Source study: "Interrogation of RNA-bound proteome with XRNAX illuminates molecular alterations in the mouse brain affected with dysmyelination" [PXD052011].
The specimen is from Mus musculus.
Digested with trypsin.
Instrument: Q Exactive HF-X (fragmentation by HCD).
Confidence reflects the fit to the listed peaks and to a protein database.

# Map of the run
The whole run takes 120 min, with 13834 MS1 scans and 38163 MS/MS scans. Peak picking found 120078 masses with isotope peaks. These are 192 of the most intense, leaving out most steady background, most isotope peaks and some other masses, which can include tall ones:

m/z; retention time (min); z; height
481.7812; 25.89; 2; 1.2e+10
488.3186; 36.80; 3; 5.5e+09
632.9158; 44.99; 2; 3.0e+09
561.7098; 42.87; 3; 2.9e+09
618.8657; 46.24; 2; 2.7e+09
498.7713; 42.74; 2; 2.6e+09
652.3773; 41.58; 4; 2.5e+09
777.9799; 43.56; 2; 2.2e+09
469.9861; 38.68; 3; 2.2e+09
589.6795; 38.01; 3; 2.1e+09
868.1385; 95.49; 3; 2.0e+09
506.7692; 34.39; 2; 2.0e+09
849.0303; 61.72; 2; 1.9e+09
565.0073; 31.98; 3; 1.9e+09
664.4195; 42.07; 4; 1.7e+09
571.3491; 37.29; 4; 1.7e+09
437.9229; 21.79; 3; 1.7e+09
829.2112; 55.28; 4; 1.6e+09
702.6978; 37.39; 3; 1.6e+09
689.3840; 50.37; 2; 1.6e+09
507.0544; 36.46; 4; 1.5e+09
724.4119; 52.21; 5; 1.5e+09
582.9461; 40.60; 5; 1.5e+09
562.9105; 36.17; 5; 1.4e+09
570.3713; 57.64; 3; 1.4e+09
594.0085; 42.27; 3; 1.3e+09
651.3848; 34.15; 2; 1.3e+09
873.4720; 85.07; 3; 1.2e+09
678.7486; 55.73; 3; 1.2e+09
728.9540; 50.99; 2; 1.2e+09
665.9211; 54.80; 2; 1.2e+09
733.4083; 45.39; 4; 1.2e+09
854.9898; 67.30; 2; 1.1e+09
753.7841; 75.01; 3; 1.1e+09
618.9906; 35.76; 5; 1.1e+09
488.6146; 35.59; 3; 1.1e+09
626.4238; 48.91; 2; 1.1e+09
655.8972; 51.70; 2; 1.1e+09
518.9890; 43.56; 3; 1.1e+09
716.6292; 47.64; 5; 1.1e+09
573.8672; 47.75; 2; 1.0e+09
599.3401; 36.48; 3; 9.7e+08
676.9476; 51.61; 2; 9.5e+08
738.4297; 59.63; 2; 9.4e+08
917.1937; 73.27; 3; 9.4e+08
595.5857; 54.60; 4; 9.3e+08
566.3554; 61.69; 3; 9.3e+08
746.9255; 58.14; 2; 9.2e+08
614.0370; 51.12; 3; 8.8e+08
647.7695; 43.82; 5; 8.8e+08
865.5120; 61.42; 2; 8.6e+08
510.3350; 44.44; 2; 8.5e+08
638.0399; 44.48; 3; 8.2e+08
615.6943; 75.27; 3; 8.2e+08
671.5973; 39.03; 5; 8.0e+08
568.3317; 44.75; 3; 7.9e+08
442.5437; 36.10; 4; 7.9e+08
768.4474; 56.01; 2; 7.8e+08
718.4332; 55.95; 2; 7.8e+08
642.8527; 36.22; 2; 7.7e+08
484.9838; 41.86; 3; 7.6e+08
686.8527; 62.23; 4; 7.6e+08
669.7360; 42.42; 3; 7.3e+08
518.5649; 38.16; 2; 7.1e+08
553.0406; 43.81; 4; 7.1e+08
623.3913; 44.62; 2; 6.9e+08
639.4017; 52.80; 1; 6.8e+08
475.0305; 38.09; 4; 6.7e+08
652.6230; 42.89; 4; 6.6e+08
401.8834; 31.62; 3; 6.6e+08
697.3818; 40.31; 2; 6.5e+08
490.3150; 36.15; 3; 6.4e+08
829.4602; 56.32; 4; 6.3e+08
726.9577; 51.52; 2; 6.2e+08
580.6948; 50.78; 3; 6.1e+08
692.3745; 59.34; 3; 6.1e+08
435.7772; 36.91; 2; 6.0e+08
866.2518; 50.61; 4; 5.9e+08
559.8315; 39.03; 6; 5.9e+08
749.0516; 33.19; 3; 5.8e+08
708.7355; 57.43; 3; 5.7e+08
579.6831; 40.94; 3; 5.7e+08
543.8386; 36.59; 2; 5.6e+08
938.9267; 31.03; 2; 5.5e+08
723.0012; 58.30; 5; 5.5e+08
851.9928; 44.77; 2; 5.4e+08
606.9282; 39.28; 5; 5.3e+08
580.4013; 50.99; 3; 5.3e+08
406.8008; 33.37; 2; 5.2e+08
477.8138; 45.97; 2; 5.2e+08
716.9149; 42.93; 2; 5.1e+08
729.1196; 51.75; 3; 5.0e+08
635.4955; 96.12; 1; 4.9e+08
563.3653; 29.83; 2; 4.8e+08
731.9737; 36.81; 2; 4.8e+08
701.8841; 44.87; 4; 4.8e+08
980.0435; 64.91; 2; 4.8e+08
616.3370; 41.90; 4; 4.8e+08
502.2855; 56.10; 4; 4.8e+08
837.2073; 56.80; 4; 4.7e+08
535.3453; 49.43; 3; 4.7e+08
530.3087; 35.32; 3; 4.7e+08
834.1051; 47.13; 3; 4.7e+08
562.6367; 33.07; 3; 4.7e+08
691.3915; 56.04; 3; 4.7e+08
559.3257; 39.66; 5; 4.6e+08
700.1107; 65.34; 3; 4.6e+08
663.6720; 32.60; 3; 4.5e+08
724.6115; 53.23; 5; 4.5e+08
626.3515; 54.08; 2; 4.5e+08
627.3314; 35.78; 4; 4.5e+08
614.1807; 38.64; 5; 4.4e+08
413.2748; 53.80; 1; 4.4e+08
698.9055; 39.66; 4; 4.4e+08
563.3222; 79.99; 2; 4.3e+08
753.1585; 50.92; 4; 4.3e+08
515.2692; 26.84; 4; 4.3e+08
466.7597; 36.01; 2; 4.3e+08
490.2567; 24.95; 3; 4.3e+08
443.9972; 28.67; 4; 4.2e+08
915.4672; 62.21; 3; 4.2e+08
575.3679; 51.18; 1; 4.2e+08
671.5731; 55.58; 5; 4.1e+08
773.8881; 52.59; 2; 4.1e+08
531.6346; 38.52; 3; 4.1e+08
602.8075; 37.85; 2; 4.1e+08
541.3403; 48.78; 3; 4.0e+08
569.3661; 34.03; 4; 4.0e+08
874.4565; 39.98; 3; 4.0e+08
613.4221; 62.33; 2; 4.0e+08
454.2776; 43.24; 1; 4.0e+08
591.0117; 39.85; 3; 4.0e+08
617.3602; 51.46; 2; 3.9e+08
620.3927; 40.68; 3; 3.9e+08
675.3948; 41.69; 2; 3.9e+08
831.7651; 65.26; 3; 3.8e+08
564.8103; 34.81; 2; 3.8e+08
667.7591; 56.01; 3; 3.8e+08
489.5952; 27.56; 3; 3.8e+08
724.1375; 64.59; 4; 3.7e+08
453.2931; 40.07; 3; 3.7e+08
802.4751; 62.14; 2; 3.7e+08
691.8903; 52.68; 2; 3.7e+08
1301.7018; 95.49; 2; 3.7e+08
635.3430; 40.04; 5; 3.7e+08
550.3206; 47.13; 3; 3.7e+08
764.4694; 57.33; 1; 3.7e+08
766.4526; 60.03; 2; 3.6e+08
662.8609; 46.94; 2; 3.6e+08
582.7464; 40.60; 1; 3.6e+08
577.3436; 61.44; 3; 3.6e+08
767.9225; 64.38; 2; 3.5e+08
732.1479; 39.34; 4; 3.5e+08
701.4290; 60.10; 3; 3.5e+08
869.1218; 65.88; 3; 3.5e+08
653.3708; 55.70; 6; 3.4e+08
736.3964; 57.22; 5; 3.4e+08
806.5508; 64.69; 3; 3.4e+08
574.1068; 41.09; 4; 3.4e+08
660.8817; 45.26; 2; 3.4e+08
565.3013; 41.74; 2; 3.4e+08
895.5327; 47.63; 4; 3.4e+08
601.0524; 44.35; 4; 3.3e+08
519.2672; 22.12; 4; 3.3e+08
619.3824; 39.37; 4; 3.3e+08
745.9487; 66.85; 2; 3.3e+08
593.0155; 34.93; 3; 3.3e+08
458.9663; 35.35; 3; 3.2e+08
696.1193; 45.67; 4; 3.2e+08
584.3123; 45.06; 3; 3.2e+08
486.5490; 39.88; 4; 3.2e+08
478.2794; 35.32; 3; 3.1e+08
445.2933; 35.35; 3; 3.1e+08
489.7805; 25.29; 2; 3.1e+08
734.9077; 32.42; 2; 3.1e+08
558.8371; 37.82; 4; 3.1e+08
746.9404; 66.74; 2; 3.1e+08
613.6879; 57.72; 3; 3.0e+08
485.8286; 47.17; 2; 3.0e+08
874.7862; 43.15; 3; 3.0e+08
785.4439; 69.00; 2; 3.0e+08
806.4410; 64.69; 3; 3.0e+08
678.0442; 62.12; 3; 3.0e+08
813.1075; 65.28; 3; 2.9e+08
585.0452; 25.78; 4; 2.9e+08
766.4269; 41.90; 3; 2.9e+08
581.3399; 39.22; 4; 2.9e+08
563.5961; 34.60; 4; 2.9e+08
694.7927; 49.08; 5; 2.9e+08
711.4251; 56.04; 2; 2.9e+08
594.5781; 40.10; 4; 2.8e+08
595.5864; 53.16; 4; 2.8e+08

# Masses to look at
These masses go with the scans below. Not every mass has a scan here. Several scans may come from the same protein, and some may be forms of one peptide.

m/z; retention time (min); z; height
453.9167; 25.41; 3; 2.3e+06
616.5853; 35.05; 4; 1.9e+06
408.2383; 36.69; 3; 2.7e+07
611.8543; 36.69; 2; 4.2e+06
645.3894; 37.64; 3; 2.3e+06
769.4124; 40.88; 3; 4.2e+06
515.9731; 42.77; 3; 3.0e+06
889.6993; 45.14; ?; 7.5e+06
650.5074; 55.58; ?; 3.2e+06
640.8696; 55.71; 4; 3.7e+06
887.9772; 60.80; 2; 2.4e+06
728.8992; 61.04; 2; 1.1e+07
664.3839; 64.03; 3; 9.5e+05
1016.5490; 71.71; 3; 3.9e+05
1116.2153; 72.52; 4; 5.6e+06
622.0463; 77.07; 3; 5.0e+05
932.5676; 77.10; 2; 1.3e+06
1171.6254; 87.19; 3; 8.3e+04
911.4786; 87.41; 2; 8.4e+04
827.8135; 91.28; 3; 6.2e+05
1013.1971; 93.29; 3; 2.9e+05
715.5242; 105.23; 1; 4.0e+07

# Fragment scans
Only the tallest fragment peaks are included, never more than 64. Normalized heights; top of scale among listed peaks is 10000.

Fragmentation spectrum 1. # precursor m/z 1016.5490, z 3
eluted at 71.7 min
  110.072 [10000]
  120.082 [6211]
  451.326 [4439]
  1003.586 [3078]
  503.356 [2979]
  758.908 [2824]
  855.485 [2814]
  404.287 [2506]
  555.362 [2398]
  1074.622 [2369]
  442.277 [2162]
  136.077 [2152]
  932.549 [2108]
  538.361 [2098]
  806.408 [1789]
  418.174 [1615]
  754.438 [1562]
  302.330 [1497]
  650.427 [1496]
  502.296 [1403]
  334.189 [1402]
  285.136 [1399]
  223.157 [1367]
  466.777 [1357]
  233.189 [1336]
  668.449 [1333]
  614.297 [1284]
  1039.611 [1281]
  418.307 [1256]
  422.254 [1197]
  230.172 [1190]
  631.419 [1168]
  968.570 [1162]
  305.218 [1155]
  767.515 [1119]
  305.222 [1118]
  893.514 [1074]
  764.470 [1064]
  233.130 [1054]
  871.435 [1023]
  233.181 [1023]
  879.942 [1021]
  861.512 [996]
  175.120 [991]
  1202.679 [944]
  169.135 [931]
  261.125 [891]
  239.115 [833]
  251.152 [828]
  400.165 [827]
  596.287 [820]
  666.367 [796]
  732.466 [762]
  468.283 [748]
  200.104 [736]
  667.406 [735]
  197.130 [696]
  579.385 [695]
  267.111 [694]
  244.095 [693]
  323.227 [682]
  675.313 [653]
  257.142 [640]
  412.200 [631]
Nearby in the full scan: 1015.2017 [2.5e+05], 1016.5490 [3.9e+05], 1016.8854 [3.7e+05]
Possible identities:
1. (tmtpro)-IAAATEAAAQENASEYLAITSESK(tmtpro), very strong, 99%
Protein: Sodium channel regulatory subunit beta-1 (Scn1b, P97952)
Interpreted peaks: 451.326: y1; 1003.586: b8; 855.485: y5; 1074.622: b9; 136.077: Imm-Y; 932.549: b7; 538.361: y2; 754.438: y4; 1039.611: y7; 418.307: b1; 631.419: b4; 968.570: y6; 305.218: tag ion; 861.512: b6; 1202.679: b10; 732.466: b5; 667.406: y3

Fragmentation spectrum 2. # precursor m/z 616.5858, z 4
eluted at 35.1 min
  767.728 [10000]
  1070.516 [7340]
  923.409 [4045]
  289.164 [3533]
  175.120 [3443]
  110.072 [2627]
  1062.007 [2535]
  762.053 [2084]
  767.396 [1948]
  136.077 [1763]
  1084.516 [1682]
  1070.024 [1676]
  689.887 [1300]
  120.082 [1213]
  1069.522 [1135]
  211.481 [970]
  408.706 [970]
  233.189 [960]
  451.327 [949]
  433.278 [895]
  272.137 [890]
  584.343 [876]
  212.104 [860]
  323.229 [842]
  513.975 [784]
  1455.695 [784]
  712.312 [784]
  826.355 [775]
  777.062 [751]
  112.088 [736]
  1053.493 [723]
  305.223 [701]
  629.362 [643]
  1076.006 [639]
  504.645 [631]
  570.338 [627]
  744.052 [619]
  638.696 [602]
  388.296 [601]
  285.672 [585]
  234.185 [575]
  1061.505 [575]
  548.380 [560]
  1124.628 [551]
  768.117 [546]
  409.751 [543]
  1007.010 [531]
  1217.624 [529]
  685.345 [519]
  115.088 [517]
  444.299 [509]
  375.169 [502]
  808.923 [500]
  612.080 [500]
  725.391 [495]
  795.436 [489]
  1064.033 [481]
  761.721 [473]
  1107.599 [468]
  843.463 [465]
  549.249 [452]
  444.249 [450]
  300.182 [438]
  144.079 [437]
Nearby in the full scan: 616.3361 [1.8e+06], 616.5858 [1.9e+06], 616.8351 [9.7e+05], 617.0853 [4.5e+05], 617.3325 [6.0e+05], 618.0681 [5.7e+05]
Possible identities:
1. (tmtpro)-RQQEGGFK(tmtpro)PNYMENR selected as M+1, very strong, 98%
Protein: Paraspeckle component 1 (Pspc1, Q8R326)
Interpreted peaks: 923.409: y7; 289.164: y2; 175.120: y1; 136.077: Imm-Y; 120.082: Imm-F; 272.137: y2-NH3; 584.343: b10+++; 513.975: b8+++; 712.312: y5; 826.355: y6; 112.088: Imm-R-NH3; 638.696: b11+++; 375.169: internal PNY; 808.923: y11++; 612.080: precursor-NH3++++; 725.391: b13+++; 1107.599: b7; 549.249: y4

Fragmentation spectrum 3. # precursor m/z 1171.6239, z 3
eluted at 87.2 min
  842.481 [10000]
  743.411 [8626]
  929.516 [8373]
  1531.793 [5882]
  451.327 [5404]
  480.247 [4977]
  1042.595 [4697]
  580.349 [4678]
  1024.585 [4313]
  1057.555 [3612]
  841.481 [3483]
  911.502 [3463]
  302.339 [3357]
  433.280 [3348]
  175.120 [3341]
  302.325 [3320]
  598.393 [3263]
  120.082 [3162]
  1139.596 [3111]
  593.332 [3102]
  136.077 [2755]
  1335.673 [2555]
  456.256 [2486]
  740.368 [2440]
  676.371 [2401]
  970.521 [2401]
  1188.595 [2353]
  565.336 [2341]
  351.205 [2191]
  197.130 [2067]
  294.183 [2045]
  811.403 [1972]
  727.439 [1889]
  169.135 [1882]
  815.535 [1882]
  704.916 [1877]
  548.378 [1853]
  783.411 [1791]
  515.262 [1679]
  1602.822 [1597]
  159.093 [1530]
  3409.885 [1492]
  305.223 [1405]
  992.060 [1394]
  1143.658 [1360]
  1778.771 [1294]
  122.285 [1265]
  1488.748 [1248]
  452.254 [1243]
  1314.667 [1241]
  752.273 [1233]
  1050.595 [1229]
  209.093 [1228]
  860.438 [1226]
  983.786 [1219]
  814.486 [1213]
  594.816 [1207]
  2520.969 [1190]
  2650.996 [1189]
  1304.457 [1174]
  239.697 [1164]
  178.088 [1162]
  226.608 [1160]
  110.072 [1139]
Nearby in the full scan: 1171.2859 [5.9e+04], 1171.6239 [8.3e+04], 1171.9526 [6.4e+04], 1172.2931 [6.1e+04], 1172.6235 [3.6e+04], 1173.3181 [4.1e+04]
Possible identities:
1. (tmtpro)-QFYVSIQPPVGELM(ox)APVFMSENEFK(tmtpro) selected as M+1, moderate, 70%
2. (tmtpro)-QFYVSIQP(ox)PVGELMAPVFMSENEFK(tmtpro) selected as M+1, very weak, 10%
3. (tmtpro)-QFYVSIQPP(ox)VGELMAPVFMSENEFK(tmtpro) selected as M+1, very weak, 10%
Protein: AP-3 complex subunit beta-2 (Ap3b2, Q9JME5)
Interpreted peaks, assuming the first: 842.481: b4; 743.411: b3; 929.516: b5; 1531.793: y10; 451.327: y1; 480.247: internal PPVGE; 1042.595: b6; 580.349: b2; 1024.585: b6-H2O; 1057.555: y6; 841.481: y4; 911.502: b5-H2O; 433.280: b1; 598.393: y2; 120.082: Imm-F; 593.332: internal PPVGEL; 136.077: Imm-Y; 1335.673: y8; 970.521: y5; 1188.595: y7; 351.205: internal PPVG; 197.130: internal PV; 294.183: internal PPV; 727.439: y3; 169.135: internal PV-CO; 1602.822: y11; 814.486: a4

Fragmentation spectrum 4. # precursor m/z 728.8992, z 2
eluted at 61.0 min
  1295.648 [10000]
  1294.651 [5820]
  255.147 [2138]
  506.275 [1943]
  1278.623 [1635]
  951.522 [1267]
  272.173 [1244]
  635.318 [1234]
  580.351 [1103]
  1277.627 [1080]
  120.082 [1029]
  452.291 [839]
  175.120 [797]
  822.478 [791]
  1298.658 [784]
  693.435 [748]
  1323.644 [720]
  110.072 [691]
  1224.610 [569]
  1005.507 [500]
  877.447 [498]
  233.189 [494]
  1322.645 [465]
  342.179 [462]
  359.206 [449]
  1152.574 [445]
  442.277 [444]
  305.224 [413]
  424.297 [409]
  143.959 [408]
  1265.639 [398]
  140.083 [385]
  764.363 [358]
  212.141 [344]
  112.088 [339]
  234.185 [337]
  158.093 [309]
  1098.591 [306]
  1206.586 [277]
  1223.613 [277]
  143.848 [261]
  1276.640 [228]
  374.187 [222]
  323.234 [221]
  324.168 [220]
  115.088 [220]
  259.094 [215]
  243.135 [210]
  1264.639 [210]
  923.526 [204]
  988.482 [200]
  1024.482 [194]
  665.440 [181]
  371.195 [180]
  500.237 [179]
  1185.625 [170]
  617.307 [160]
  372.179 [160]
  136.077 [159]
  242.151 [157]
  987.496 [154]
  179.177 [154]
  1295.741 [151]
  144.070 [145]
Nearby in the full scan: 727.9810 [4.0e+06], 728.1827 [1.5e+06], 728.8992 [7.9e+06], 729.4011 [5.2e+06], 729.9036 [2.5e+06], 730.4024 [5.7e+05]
Possible identities:
1. (tmtpro)-FQLEEFSPR, very strong, 99%
Protein: Cell adhesion molecule 4 (Cadm4, Q8R464)
Interpreted peaks: 255.147: y2-NH3; 506.275: y4; 951.522: b5; 272.173: y2; 635.318: y5; 580.351: b2; 120.082: Imm-F; 452.291: b1; 175.120: y1; 822.478: b4; 693.435: b3; 1005.507: y8; 877.447: y7; 342.179: y3-NH3; 359.206: y3; 1265.639: b8-NH3; 764.363: y6; 112.088: Imm-R-NH3; 158.093: y1-NH3; 1098.591: b6; 923.526: a5; 988.482: y8-NH3; 665.440: a3; 371.195: internal QLE; 500.237: internal QLEE; 1185.625: b7; 617.307: y5-H2O; 372.179: internal LEE; 987.496: y8-H2O

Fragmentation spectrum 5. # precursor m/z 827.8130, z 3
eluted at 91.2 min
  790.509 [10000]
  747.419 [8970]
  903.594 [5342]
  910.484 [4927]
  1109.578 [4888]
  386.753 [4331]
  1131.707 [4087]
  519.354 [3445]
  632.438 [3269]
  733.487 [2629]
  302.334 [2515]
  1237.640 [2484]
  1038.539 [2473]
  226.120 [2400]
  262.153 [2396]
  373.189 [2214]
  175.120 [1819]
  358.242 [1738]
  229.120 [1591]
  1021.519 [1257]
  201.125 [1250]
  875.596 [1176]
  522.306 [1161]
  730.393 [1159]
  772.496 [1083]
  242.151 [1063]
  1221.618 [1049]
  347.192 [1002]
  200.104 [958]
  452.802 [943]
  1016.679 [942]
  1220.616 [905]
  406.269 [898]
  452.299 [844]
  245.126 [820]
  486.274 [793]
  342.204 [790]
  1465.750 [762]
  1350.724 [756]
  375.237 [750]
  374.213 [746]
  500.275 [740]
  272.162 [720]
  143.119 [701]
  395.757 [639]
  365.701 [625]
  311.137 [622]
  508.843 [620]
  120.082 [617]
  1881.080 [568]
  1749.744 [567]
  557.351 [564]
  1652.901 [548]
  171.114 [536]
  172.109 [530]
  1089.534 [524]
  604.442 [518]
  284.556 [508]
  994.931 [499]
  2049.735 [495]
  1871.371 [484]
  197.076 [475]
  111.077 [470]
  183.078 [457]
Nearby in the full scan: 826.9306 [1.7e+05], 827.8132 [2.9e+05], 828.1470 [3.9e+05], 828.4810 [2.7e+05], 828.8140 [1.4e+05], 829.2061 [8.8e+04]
Possible identities:
1. (tmtpro)-TLLTGLLDLQAQYPQFISR, very strong, 99%
Protein: 4-aminobutyrate aminotransferase, mitochondrial (Abat, P61922)
Interpreted peaks: 790.509: b5; 747.419: y6; 903.594: b6; 910.484: y7; 1109.578: y9; 1131.707: b8; 519.354: b2; 632.438: b3; 733.487: b4; 1237.640: y10; 1038.539: y8; 226.120: internal PQ; 262.153: y2; 373.189: internal PQF; 175.120: y1; 229.120: internal LD; 1021.519: y8-NH3; 201.125: internal IS; 875.596: a6; 522.306: y4; 730.393: y6-NH3; 772.496: b5-H2O; 242.151: internal LQ; 1221.618: y10-NH3 M+1; 200.104: internal QA; 1016.679: b7; 1220.616: y10-NH3; 406.269: b1; 245.126: y2-NH3; 486.274: internal PQFI; 342.204: internal LLD; 1465.750: y12; 1350.724: y11; 375.237: y3; 374.213: y6++; 272.162: internal LTG; 143.119: internal GL-CO; 365.701: y6-NH3++; 120.082: Imm-F; 171.114: internal GL; 172.109: internal QA-CO; 604.442: a3

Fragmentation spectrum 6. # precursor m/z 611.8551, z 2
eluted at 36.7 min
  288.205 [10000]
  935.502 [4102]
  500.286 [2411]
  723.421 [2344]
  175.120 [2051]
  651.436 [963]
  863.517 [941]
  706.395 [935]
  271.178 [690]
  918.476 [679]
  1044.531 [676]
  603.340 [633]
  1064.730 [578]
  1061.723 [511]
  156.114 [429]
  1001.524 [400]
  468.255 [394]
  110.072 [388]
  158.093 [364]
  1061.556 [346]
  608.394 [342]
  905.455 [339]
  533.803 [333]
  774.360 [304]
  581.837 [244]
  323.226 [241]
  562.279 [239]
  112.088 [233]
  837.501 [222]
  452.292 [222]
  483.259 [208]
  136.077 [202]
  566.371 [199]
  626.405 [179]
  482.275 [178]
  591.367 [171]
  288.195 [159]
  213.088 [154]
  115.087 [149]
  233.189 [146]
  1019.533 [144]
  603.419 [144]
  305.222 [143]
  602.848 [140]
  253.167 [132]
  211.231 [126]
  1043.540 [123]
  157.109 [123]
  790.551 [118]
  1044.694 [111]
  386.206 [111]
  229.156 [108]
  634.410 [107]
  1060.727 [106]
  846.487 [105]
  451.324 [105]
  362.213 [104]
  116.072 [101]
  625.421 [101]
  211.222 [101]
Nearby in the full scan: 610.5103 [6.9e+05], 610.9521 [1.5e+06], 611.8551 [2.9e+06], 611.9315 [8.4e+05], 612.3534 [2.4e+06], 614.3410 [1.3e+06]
Possible identities:
1. (tmtpro)-FRDPDLR, strong, 95%
Protein: RNA binding protein fox-1 homolog 3 (Rbfox3, Q8BIF2) (or a close relative)
Interpreted peaks: 288.205: y2; 935.502: b5; 500.286: y4; 723.421: b3; 175.120: y1; 706.395: b3-NH3; 271.178: y2-NH3; 918.476: b5-NH3; 603.340: precursor-NH3++; 468.255: b5++; 158.093: y1-NH3; 608.394: b2; 112.088: Imm-R-NH3; 452.292: b1; 483.259: y4-NH3; 482.275: y4-H2O; 591.367: b2-NH3; 213.088: internal DP; 602.848: precursor-H2O++; 157.109: y1-H2O; 386.206: y6++

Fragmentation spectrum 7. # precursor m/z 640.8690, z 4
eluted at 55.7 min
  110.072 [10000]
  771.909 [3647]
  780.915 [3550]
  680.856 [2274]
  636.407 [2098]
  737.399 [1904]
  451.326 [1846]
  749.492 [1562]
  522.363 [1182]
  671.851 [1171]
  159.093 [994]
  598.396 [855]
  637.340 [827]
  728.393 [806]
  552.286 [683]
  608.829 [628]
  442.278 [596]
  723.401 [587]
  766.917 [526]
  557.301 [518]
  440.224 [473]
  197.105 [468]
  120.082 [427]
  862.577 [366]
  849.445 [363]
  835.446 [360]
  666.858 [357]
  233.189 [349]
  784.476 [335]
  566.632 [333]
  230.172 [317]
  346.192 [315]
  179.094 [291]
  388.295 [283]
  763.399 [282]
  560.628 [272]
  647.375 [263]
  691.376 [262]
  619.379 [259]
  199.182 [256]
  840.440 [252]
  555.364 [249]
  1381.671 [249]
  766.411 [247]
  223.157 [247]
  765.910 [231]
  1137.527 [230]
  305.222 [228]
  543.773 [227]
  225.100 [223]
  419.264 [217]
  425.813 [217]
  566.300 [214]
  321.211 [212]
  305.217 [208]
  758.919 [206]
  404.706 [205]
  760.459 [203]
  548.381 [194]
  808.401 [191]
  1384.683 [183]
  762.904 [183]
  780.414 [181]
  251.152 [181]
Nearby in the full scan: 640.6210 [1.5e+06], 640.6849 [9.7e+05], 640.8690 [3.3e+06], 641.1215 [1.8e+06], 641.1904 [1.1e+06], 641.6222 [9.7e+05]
Possible identities:
1. (tmtpro)-DRDHFQLGSLSHLLNAK(tmtpro) selected as M+1, very strong, 99%
Protein: AP-3 complex subunit beta-2 (Ap3b2, Q9JME5)
Interpreted peaks: 110.072: Imm-H; 771.909: b11-H2O++; 780.915: b11++; 680.856: b9++; 636.407: y3; 737.399: b10++; 451.326: y1; 749.492: y4; 522.363: y2; 671.851: b9-H2O++; 637.340: b8++; 728.393: b10-H2O++; 552.286: b6++; 608.829: b7++; 197.105: internal SH-CO; 120.082: Imm-F; 862.577: y5; 849.445: b12++; 566.632: b12+++; 346.192: b3++; 691.376: b3; 619.379: y3-NH3; 840.440: b12-H2O++; 223.157: internal HL-CO; 543.773: b6-NH3++; 225.100: internal SH; 305.217: tag ion; 251.152: internal HL

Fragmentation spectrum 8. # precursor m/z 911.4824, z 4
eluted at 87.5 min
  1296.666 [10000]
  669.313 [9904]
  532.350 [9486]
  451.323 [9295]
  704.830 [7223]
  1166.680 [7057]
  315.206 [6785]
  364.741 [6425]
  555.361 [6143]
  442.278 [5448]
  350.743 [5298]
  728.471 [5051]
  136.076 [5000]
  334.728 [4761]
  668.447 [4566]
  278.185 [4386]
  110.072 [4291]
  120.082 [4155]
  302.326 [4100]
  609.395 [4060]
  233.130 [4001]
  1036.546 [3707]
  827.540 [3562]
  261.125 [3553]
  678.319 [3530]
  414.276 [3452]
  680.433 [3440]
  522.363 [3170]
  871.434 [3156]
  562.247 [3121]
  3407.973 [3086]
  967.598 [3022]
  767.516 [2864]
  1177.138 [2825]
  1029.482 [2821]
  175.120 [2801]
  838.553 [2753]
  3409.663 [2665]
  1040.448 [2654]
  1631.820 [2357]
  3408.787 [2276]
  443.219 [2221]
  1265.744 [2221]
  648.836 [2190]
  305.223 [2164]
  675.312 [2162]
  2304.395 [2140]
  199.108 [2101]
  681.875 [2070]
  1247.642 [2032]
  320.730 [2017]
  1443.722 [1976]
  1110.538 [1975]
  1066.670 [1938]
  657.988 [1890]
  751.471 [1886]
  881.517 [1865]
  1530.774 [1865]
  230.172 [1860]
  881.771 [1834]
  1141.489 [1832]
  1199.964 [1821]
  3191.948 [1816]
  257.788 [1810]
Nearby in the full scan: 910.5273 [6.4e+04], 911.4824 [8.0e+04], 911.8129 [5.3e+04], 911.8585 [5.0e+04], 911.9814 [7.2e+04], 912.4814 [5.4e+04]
Possible identities:
1. (tmtpro)-LNPVVGTVYGPEFYAVTSFPYPTTGTAVAYR selected as M+1, strong, 90%
Protein: RNA binding protein fox-1 homolog 3 (Rbfox3, Q8BIF2)
Interpreted peaks: 1296.666: y12; 532.350: b2; 728.471: b4; 136.076: Imm-Y; 120.082: Imm-F; 1036.546: y10; 827.540: b5; 967.598: b7-H2O; 175.120: y1; 1631.820: y15; 648.836: y12++; 1443.722: y13; 1066.670: b8-H2O; 1530.774: y14

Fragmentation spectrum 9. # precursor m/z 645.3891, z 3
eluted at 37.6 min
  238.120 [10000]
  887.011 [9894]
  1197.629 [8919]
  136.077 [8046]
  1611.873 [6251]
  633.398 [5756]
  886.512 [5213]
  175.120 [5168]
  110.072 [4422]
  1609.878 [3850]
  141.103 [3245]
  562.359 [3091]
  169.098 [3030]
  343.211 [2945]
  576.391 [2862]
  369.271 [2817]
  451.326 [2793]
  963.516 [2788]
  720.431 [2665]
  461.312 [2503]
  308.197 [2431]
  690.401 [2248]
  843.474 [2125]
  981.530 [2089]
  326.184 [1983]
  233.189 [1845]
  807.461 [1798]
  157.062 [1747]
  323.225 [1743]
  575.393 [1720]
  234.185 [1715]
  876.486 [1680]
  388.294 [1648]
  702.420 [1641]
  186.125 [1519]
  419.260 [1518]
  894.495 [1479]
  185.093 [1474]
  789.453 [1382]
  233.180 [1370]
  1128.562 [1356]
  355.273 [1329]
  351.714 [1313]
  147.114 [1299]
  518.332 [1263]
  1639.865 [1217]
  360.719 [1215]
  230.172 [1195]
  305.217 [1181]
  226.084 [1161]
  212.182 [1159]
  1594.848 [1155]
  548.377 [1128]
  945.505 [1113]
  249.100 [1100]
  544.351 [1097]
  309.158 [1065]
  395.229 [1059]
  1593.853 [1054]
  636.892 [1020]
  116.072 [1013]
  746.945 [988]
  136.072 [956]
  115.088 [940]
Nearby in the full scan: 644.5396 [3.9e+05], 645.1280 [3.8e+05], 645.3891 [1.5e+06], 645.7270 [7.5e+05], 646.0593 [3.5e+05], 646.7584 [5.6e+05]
Possible identities:
1. (tmtpro)-K(tmtpro)PQESSNLVPAR, very strong, 99%
Protein: FLYWCH-type zinc finger-containing protein 1 (Flywch1, Q8CI03)
Interpreted peaks: 1197.629: y11; 175.120: y1; 343.211: y3; 690.401: b7++; 843.474: y8; 326.184: y3-NH3; 305.217: tag ion; 746.945: b8++

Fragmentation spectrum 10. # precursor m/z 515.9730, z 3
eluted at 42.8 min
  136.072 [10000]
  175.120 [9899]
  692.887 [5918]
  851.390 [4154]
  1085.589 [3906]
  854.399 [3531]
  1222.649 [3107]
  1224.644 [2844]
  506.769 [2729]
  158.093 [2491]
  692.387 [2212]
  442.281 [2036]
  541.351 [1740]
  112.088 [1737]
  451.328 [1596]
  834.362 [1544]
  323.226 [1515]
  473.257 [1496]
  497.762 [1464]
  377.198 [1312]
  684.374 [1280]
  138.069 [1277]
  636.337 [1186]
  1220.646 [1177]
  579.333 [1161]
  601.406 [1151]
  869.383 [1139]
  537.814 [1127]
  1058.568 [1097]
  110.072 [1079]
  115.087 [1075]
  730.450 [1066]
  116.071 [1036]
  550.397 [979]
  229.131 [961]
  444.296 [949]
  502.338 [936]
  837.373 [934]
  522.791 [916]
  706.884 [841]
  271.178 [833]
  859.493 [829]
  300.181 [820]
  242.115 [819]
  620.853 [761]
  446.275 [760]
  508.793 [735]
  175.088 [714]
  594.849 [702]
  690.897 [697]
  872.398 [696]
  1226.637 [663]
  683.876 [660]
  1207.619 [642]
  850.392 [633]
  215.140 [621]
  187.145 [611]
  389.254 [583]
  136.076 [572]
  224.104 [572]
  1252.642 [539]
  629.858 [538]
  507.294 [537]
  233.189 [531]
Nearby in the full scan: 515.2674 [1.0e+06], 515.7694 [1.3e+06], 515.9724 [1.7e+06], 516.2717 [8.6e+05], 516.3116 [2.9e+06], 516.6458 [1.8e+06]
Possible identities:
1. (tmtpro)-RPEEEVLTLR, very strong, 99%
Protein: Eukaryotic translation initiation factor 5B (Eif5b, Q05D44)
Interpreted peaks: 175.120: y1; 1085.589: y9; 158.093: y1-NH3; 541.351: b2-NH3; 112.088: Imm-R-NH3; 473.257: b5++; 579.333: b7++; 601.406: y5; 730.450: y6; 502.338: y4; 522.791: b6++; 271.178: y2-NH3; 859.493: y7; 620.853: b8-H2O++; 389.254: y3; 629.858: b8++

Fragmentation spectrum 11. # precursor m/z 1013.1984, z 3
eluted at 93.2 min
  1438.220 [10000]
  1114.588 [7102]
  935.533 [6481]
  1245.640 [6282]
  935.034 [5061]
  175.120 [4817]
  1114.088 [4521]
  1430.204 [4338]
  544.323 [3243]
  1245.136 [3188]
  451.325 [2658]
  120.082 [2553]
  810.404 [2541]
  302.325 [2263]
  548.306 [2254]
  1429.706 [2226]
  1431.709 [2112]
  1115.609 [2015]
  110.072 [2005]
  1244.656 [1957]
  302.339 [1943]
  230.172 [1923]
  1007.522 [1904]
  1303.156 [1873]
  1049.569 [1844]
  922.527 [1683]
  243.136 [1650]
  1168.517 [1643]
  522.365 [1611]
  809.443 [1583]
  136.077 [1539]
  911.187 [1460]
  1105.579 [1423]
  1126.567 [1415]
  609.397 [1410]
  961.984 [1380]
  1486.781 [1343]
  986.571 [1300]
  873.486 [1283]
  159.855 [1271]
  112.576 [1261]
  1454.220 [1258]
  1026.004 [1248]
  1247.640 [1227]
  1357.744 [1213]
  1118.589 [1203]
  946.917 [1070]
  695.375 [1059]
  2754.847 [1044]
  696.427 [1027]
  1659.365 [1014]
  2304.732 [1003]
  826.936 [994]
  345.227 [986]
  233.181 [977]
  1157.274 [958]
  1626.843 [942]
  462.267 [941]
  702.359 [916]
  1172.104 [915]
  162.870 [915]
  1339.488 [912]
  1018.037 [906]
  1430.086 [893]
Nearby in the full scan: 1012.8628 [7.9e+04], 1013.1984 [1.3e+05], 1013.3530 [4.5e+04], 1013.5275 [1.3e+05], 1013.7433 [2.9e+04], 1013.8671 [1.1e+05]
Possible identities:
1. (tmtpro)-QDFDENDILRELEELSLEAQGIR selected as M+1, very strong, 99%
Protein: Eukaryotic translation initiation factor 5B (Eif5b, Q05D44)
Interpreted peaks: 1114.588: y19++ M+1; 935.533: y16++ M+1; 1245.640: y21++ M+1; 935.034: y16++; 175.120: y1; 1114.088: y19++; 544.323: y5; 1245.136: y21++; 120.082: Imm-F; 810.404: b4; 548.306: b2; 1115.609: y10; 1244.656: y11; 1049.569: y18++; 1168.517: b7; 1105.579: y19-NH3++; 1486.781: y13; 986.571: y9; 873.486: y8; 1026.004: b14++; 1357.744: y12; 695.375: b3; 345.227: y3

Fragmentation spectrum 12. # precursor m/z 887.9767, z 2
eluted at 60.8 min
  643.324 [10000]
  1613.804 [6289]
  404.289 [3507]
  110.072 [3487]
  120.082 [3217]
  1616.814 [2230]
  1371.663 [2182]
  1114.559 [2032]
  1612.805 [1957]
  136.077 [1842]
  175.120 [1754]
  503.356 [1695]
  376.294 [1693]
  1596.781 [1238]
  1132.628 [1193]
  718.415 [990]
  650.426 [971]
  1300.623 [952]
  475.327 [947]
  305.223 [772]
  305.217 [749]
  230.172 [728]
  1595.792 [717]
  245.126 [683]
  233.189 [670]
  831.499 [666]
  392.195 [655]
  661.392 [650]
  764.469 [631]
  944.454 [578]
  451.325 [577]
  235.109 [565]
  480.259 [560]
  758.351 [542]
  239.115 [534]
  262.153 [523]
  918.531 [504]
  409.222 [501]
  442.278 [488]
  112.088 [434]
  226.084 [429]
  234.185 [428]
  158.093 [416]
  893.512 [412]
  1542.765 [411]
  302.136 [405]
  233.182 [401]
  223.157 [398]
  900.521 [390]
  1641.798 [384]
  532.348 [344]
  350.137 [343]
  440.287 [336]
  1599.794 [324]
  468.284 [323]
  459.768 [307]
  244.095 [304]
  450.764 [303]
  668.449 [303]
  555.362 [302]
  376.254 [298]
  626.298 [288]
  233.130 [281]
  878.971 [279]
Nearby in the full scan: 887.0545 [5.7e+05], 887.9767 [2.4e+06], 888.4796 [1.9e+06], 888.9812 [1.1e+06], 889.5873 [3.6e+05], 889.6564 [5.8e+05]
Possible identities:
1. (tmtpro)-VAGEGLSVDYAFSR, very strong, 99%
Protein: AP-3 complex subunit beta-2 (Ap3b2, Q9JME5)
Interpreted peaks: 643.324: y5; 404.289: b1; 120.082: Imm-F; 1371.663: y13; 1114.559: y10; 136.077: Imm-Y; 175.120: y1; 376.294: a1; 1132.628: b9; 718.415: b5; 1300.623: y12; 475.327: b2; 305.217: tag ion; 245.126: y2-NH3; 831.499: b6; 392.195: y3-NH3; 661.392: b4; 944.454: y8; 235.109: internal YA; 480.259: y4; 758.351: y6; 262.153: y2; 918.531: b7; 409.222: y3; 112.088: Imm-R-NH3; 226.084: internal GEG-H2O; 158.093: y1-NH3; 302.136: internal SVD; 900.521: b7-H2O; 532.348: b3; 350.137: internal DYA; 244.095: internal GEG; 626.298: y5-NH3; 878.971: precursor-H2O++

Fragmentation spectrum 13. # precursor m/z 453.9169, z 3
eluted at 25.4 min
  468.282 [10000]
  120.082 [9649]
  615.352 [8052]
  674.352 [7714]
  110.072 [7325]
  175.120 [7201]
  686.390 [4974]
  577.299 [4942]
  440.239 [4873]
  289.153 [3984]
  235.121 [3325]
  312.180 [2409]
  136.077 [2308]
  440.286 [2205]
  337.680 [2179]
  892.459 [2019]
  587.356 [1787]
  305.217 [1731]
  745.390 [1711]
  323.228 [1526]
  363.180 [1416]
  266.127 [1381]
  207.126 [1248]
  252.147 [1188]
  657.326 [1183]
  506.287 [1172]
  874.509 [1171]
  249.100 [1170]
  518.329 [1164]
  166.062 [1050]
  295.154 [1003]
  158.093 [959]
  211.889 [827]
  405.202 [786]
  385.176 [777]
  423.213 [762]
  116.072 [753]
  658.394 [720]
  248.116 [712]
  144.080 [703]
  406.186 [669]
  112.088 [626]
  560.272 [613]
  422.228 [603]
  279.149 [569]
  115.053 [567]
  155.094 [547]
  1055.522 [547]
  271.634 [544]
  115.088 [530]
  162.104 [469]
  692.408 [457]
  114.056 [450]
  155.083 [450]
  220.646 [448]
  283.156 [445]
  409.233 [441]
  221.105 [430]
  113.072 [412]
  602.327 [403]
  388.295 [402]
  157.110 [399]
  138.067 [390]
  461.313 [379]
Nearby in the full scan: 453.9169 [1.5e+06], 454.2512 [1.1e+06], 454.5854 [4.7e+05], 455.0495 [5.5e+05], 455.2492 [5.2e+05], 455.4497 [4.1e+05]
Possible identities:
1. (tmtpro)-YFLDNLDR, strong, 85%
Protein: Guanine nucleotide-binding protein subunit alpha-12 (Gna12, P27600)
Interpreted peaks: 468.282: b1; 120.082: Imm-F; 615.352: b2; 175.120: y1; 136.077: Imm-Y; 440.286: a1; 892.459: y7; 587.356: a2; 305.217: tag ion; 745.390: y6; 158.093: y1-NH3; 112.088: Imm-R-NH3; 157.110: y1-H2O

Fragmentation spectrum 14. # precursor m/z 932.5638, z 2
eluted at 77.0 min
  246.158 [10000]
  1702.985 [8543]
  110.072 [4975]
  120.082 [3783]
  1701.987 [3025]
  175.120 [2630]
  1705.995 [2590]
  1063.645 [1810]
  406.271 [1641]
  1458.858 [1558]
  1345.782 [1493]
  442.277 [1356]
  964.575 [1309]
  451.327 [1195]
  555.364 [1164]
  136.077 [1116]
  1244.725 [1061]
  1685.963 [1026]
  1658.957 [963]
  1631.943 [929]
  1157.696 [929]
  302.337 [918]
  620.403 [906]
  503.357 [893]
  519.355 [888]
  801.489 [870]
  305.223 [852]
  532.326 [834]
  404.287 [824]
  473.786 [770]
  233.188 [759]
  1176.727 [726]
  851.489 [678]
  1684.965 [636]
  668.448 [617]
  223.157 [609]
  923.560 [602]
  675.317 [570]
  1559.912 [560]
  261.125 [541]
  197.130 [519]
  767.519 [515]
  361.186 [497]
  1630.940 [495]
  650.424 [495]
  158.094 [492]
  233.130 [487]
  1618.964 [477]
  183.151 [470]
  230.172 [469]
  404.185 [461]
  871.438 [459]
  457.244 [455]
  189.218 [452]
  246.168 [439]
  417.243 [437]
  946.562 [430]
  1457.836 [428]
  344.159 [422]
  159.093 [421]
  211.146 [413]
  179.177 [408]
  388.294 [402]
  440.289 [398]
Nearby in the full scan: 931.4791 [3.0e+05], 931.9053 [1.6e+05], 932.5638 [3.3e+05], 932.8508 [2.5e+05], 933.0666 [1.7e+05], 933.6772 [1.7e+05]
Possible identities:
1. (tmtpro)-TLTSGSLVLLTLDAR, very strong, 99%
Protein: AP-3 complex subunit beta-2 (Ap3b2, Q9JME5)
Interpreted peaks: 246.158: y2; 175.120: y1; 1063.645: b8; 406.271: b1; 1458.858: y14; 1345.782: y13; 442.277: y8-NH3++; 964.575: b7; 1244.725: y12; 1157.696: y11; 620.403: b3; 519.355: b2; 801.489: y7; 1176.727: b9; 851.489: b6; 923.560: precursor-H2O++; 361.186: y3; 158.094: y1-NH3; 1618.964: b13; 457.244: y4-NH3; 946.562: b7-H2O; 344.159: y3-NH3

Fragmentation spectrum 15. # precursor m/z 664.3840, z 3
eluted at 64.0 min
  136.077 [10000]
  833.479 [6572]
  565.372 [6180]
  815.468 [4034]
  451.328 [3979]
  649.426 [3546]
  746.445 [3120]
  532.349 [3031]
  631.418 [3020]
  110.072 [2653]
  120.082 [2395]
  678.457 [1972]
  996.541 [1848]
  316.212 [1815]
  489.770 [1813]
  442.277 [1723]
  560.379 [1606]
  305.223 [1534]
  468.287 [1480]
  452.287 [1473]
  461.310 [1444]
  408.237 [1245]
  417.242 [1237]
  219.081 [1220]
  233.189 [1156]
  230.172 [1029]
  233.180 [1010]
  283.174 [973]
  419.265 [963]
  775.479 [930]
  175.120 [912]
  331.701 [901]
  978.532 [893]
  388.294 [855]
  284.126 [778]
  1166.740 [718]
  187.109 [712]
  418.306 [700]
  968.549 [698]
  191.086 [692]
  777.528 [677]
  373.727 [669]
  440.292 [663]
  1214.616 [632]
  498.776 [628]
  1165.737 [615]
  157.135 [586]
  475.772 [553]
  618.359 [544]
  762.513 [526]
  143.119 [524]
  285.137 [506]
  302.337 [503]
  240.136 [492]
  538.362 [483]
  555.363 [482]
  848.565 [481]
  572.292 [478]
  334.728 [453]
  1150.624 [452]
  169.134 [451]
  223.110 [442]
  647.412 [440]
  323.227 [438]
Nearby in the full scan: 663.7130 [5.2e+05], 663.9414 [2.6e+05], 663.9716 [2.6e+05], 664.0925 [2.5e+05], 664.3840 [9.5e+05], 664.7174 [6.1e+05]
Possible identities:
1. (tmtpro)-NLVDSYM(ox)AIVNK(tmtpro), very strong, 99%
Protein: Dynamin-1 (Dnm1, P39053)
Interpreted peaks: 136.077: Imm-Y; 833.479: b5; 565.372: y2; 815.468: b5-H2O; 451.328: y1; 746.445: b4; 532.349: b2; 631.418: b3; 996.541: b6; 219.081: internal M(ox)A; 419.265: b1; 978.532: b6-H2O; 968.549: a6; 191.086: internal M(ox)A-CO; 777.528: y4; 1214.616: b8; 848.565: y5; 1150.624: b8-CH4SO; 647.412: y3-NH3

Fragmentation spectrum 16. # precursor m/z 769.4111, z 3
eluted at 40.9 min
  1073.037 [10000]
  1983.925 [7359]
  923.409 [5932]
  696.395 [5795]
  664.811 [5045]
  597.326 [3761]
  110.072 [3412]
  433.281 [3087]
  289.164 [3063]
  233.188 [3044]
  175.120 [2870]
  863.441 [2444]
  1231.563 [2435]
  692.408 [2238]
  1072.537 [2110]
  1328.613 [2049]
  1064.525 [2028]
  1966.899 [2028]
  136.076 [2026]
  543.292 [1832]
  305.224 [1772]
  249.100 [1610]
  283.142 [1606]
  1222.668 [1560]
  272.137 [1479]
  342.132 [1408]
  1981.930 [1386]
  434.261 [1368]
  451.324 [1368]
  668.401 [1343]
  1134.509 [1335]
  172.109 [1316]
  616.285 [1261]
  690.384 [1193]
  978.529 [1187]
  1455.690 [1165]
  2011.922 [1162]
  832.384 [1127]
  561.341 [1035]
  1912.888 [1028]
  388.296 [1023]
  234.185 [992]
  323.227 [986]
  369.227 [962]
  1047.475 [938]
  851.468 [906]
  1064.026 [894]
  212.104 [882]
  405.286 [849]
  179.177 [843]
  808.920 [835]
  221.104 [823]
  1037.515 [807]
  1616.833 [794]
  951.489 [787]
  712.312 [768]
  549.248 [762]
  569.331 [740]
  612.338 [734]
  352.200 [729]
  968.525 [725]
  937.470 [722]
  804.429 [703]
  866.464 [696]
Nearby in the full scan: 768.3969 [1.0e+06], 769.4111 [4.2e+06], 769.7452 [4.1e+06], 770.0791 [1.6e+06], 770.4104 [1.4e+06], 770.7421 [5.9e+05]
Possible identities:
1. (tmtpro)-QQEGGFK(tmtpro)PNYMENR, very strong, 99%
Protein: Paraspeckle component 1 (Pspc1, Q8R326)
Interpreted peaks: 923.409: y7; 433.281: b1; 289.164: y2; 175.120: y1; 692.408: b7++; 136.076: Imm-Y; 272.137: y2-NH3; 690.384: b3; 561.341: b2; 405.286: a1; 808.920: y11++; 1616.833: y11; 951.489: b6; 712.312: y5; 549.248: y4; 937.470: y13++; 804.429: b5

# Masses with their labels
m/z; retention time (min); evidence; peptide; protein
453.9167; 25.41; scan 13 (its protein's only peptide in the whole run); (tmtpro)-YFLDNLDR; Gna12 (rests on one peptide)
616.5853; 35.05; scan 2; (tmtpro)-RQQEGGFK(tmtpro)PNYMENR selected as M+1; Pspc1
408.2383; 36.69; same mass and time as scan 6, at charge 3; (tmtpro)-FRDPDLR; Rbfox3 (or a close relative)
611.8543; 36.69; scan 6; (tmtpro)-FRDPDLR; Rbfox3 (or a close relative)
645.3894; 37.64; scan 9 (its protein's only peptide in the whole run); (tmtpro)-K(tmtpro)PQESSNLVPAR; Flywch1 (rests on one peptide)
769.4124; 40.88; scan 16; (tmtpro)-QQEGGFK(tmtpro)PNYMENR; Pspc1
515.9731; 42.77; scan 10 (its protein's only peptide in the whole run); (tmtpro)-RPEEEVLTLR; Eif5b (rests on one peptide)
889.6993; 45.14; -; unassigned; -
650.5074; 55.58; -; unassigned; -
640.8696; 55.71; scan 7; (tmtpro)-DRDHFQLGSLSHLLNAK(tmtpro) selected as M+1; Ap3b2
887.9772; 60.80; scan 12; (tmtpro)-VAGEGLSVDYAFSR; Ap3b2
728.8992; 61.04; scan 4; (tmtpro)-FQLEEFSPR; Cadm4
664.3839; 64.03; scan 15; (tmtpro)-NLVDSYM(ox)AIVNK(tmtpro); Dnm1
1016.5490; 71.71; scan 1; (tmtpro)-IAAATEAAAQENASEYLAITSESK(tmtpro); Scn1b
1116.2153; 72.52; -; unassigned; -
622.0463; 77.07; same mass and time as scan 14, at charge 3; (tmtpro)-TLTSGSLVLLTLDAR; Ap3b2
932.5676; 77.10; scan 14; (tmtpro)-TLTSGSLVLLTLDAR; Ap3b2
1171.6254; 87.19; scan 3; (tmtpro)-QFYVSIQPPVGELM(ox)APVFMSENEFK(tmtpro) selected as M+1 (site uncertain); Ap3b2
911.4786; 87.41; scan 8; (tmtpro)-LNPVVGTVYGPEFYAVTSFPYPTTGTAVAYR selected as M+1; Rbfox3
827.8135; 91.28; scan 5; (tmtpro)-TLLTGLLDLQAQYPQFISR; Abat
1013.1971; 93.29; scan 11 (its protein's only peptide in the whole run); (tmtpro)-QDFDENDILRELEELSLEAQGIR selected as M+1; Eif5b (rests on one peptide)
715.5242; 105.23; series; likely an ethoxylated polymer, in a series with steps of C2H4O; -

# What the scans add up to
- Scans 2 and 16: 2 peptides of Paraspeckle component 1 (Pspc1, Q8R326). These scans cover residues 373-387 of its 523 residues.
- Scans 3, 7, 12 and 14: 4 peptides of AP-3 complex subunit beta-2 (Ap3b2, Q9JME5). These scans cover residues 618-634, 866-879, 959-983 and 1038-1052 of its 1082 residues.
- Scans 6 and 8: 2 peptides of RNA binding protein fox-1 homolog 3 (Rbfox3, Q8BIF2). These scans cover residues 110-116 and 193-223 of its 374 residues. 1 of the peptides could also come from a close relative.
- Scans 10 and 11: 2 peptides of Eukaryotic translation initiation factor 5B (Eif5b, Q05D44). These scans cover residues 51-73 and 276-285 of its 1216 residues.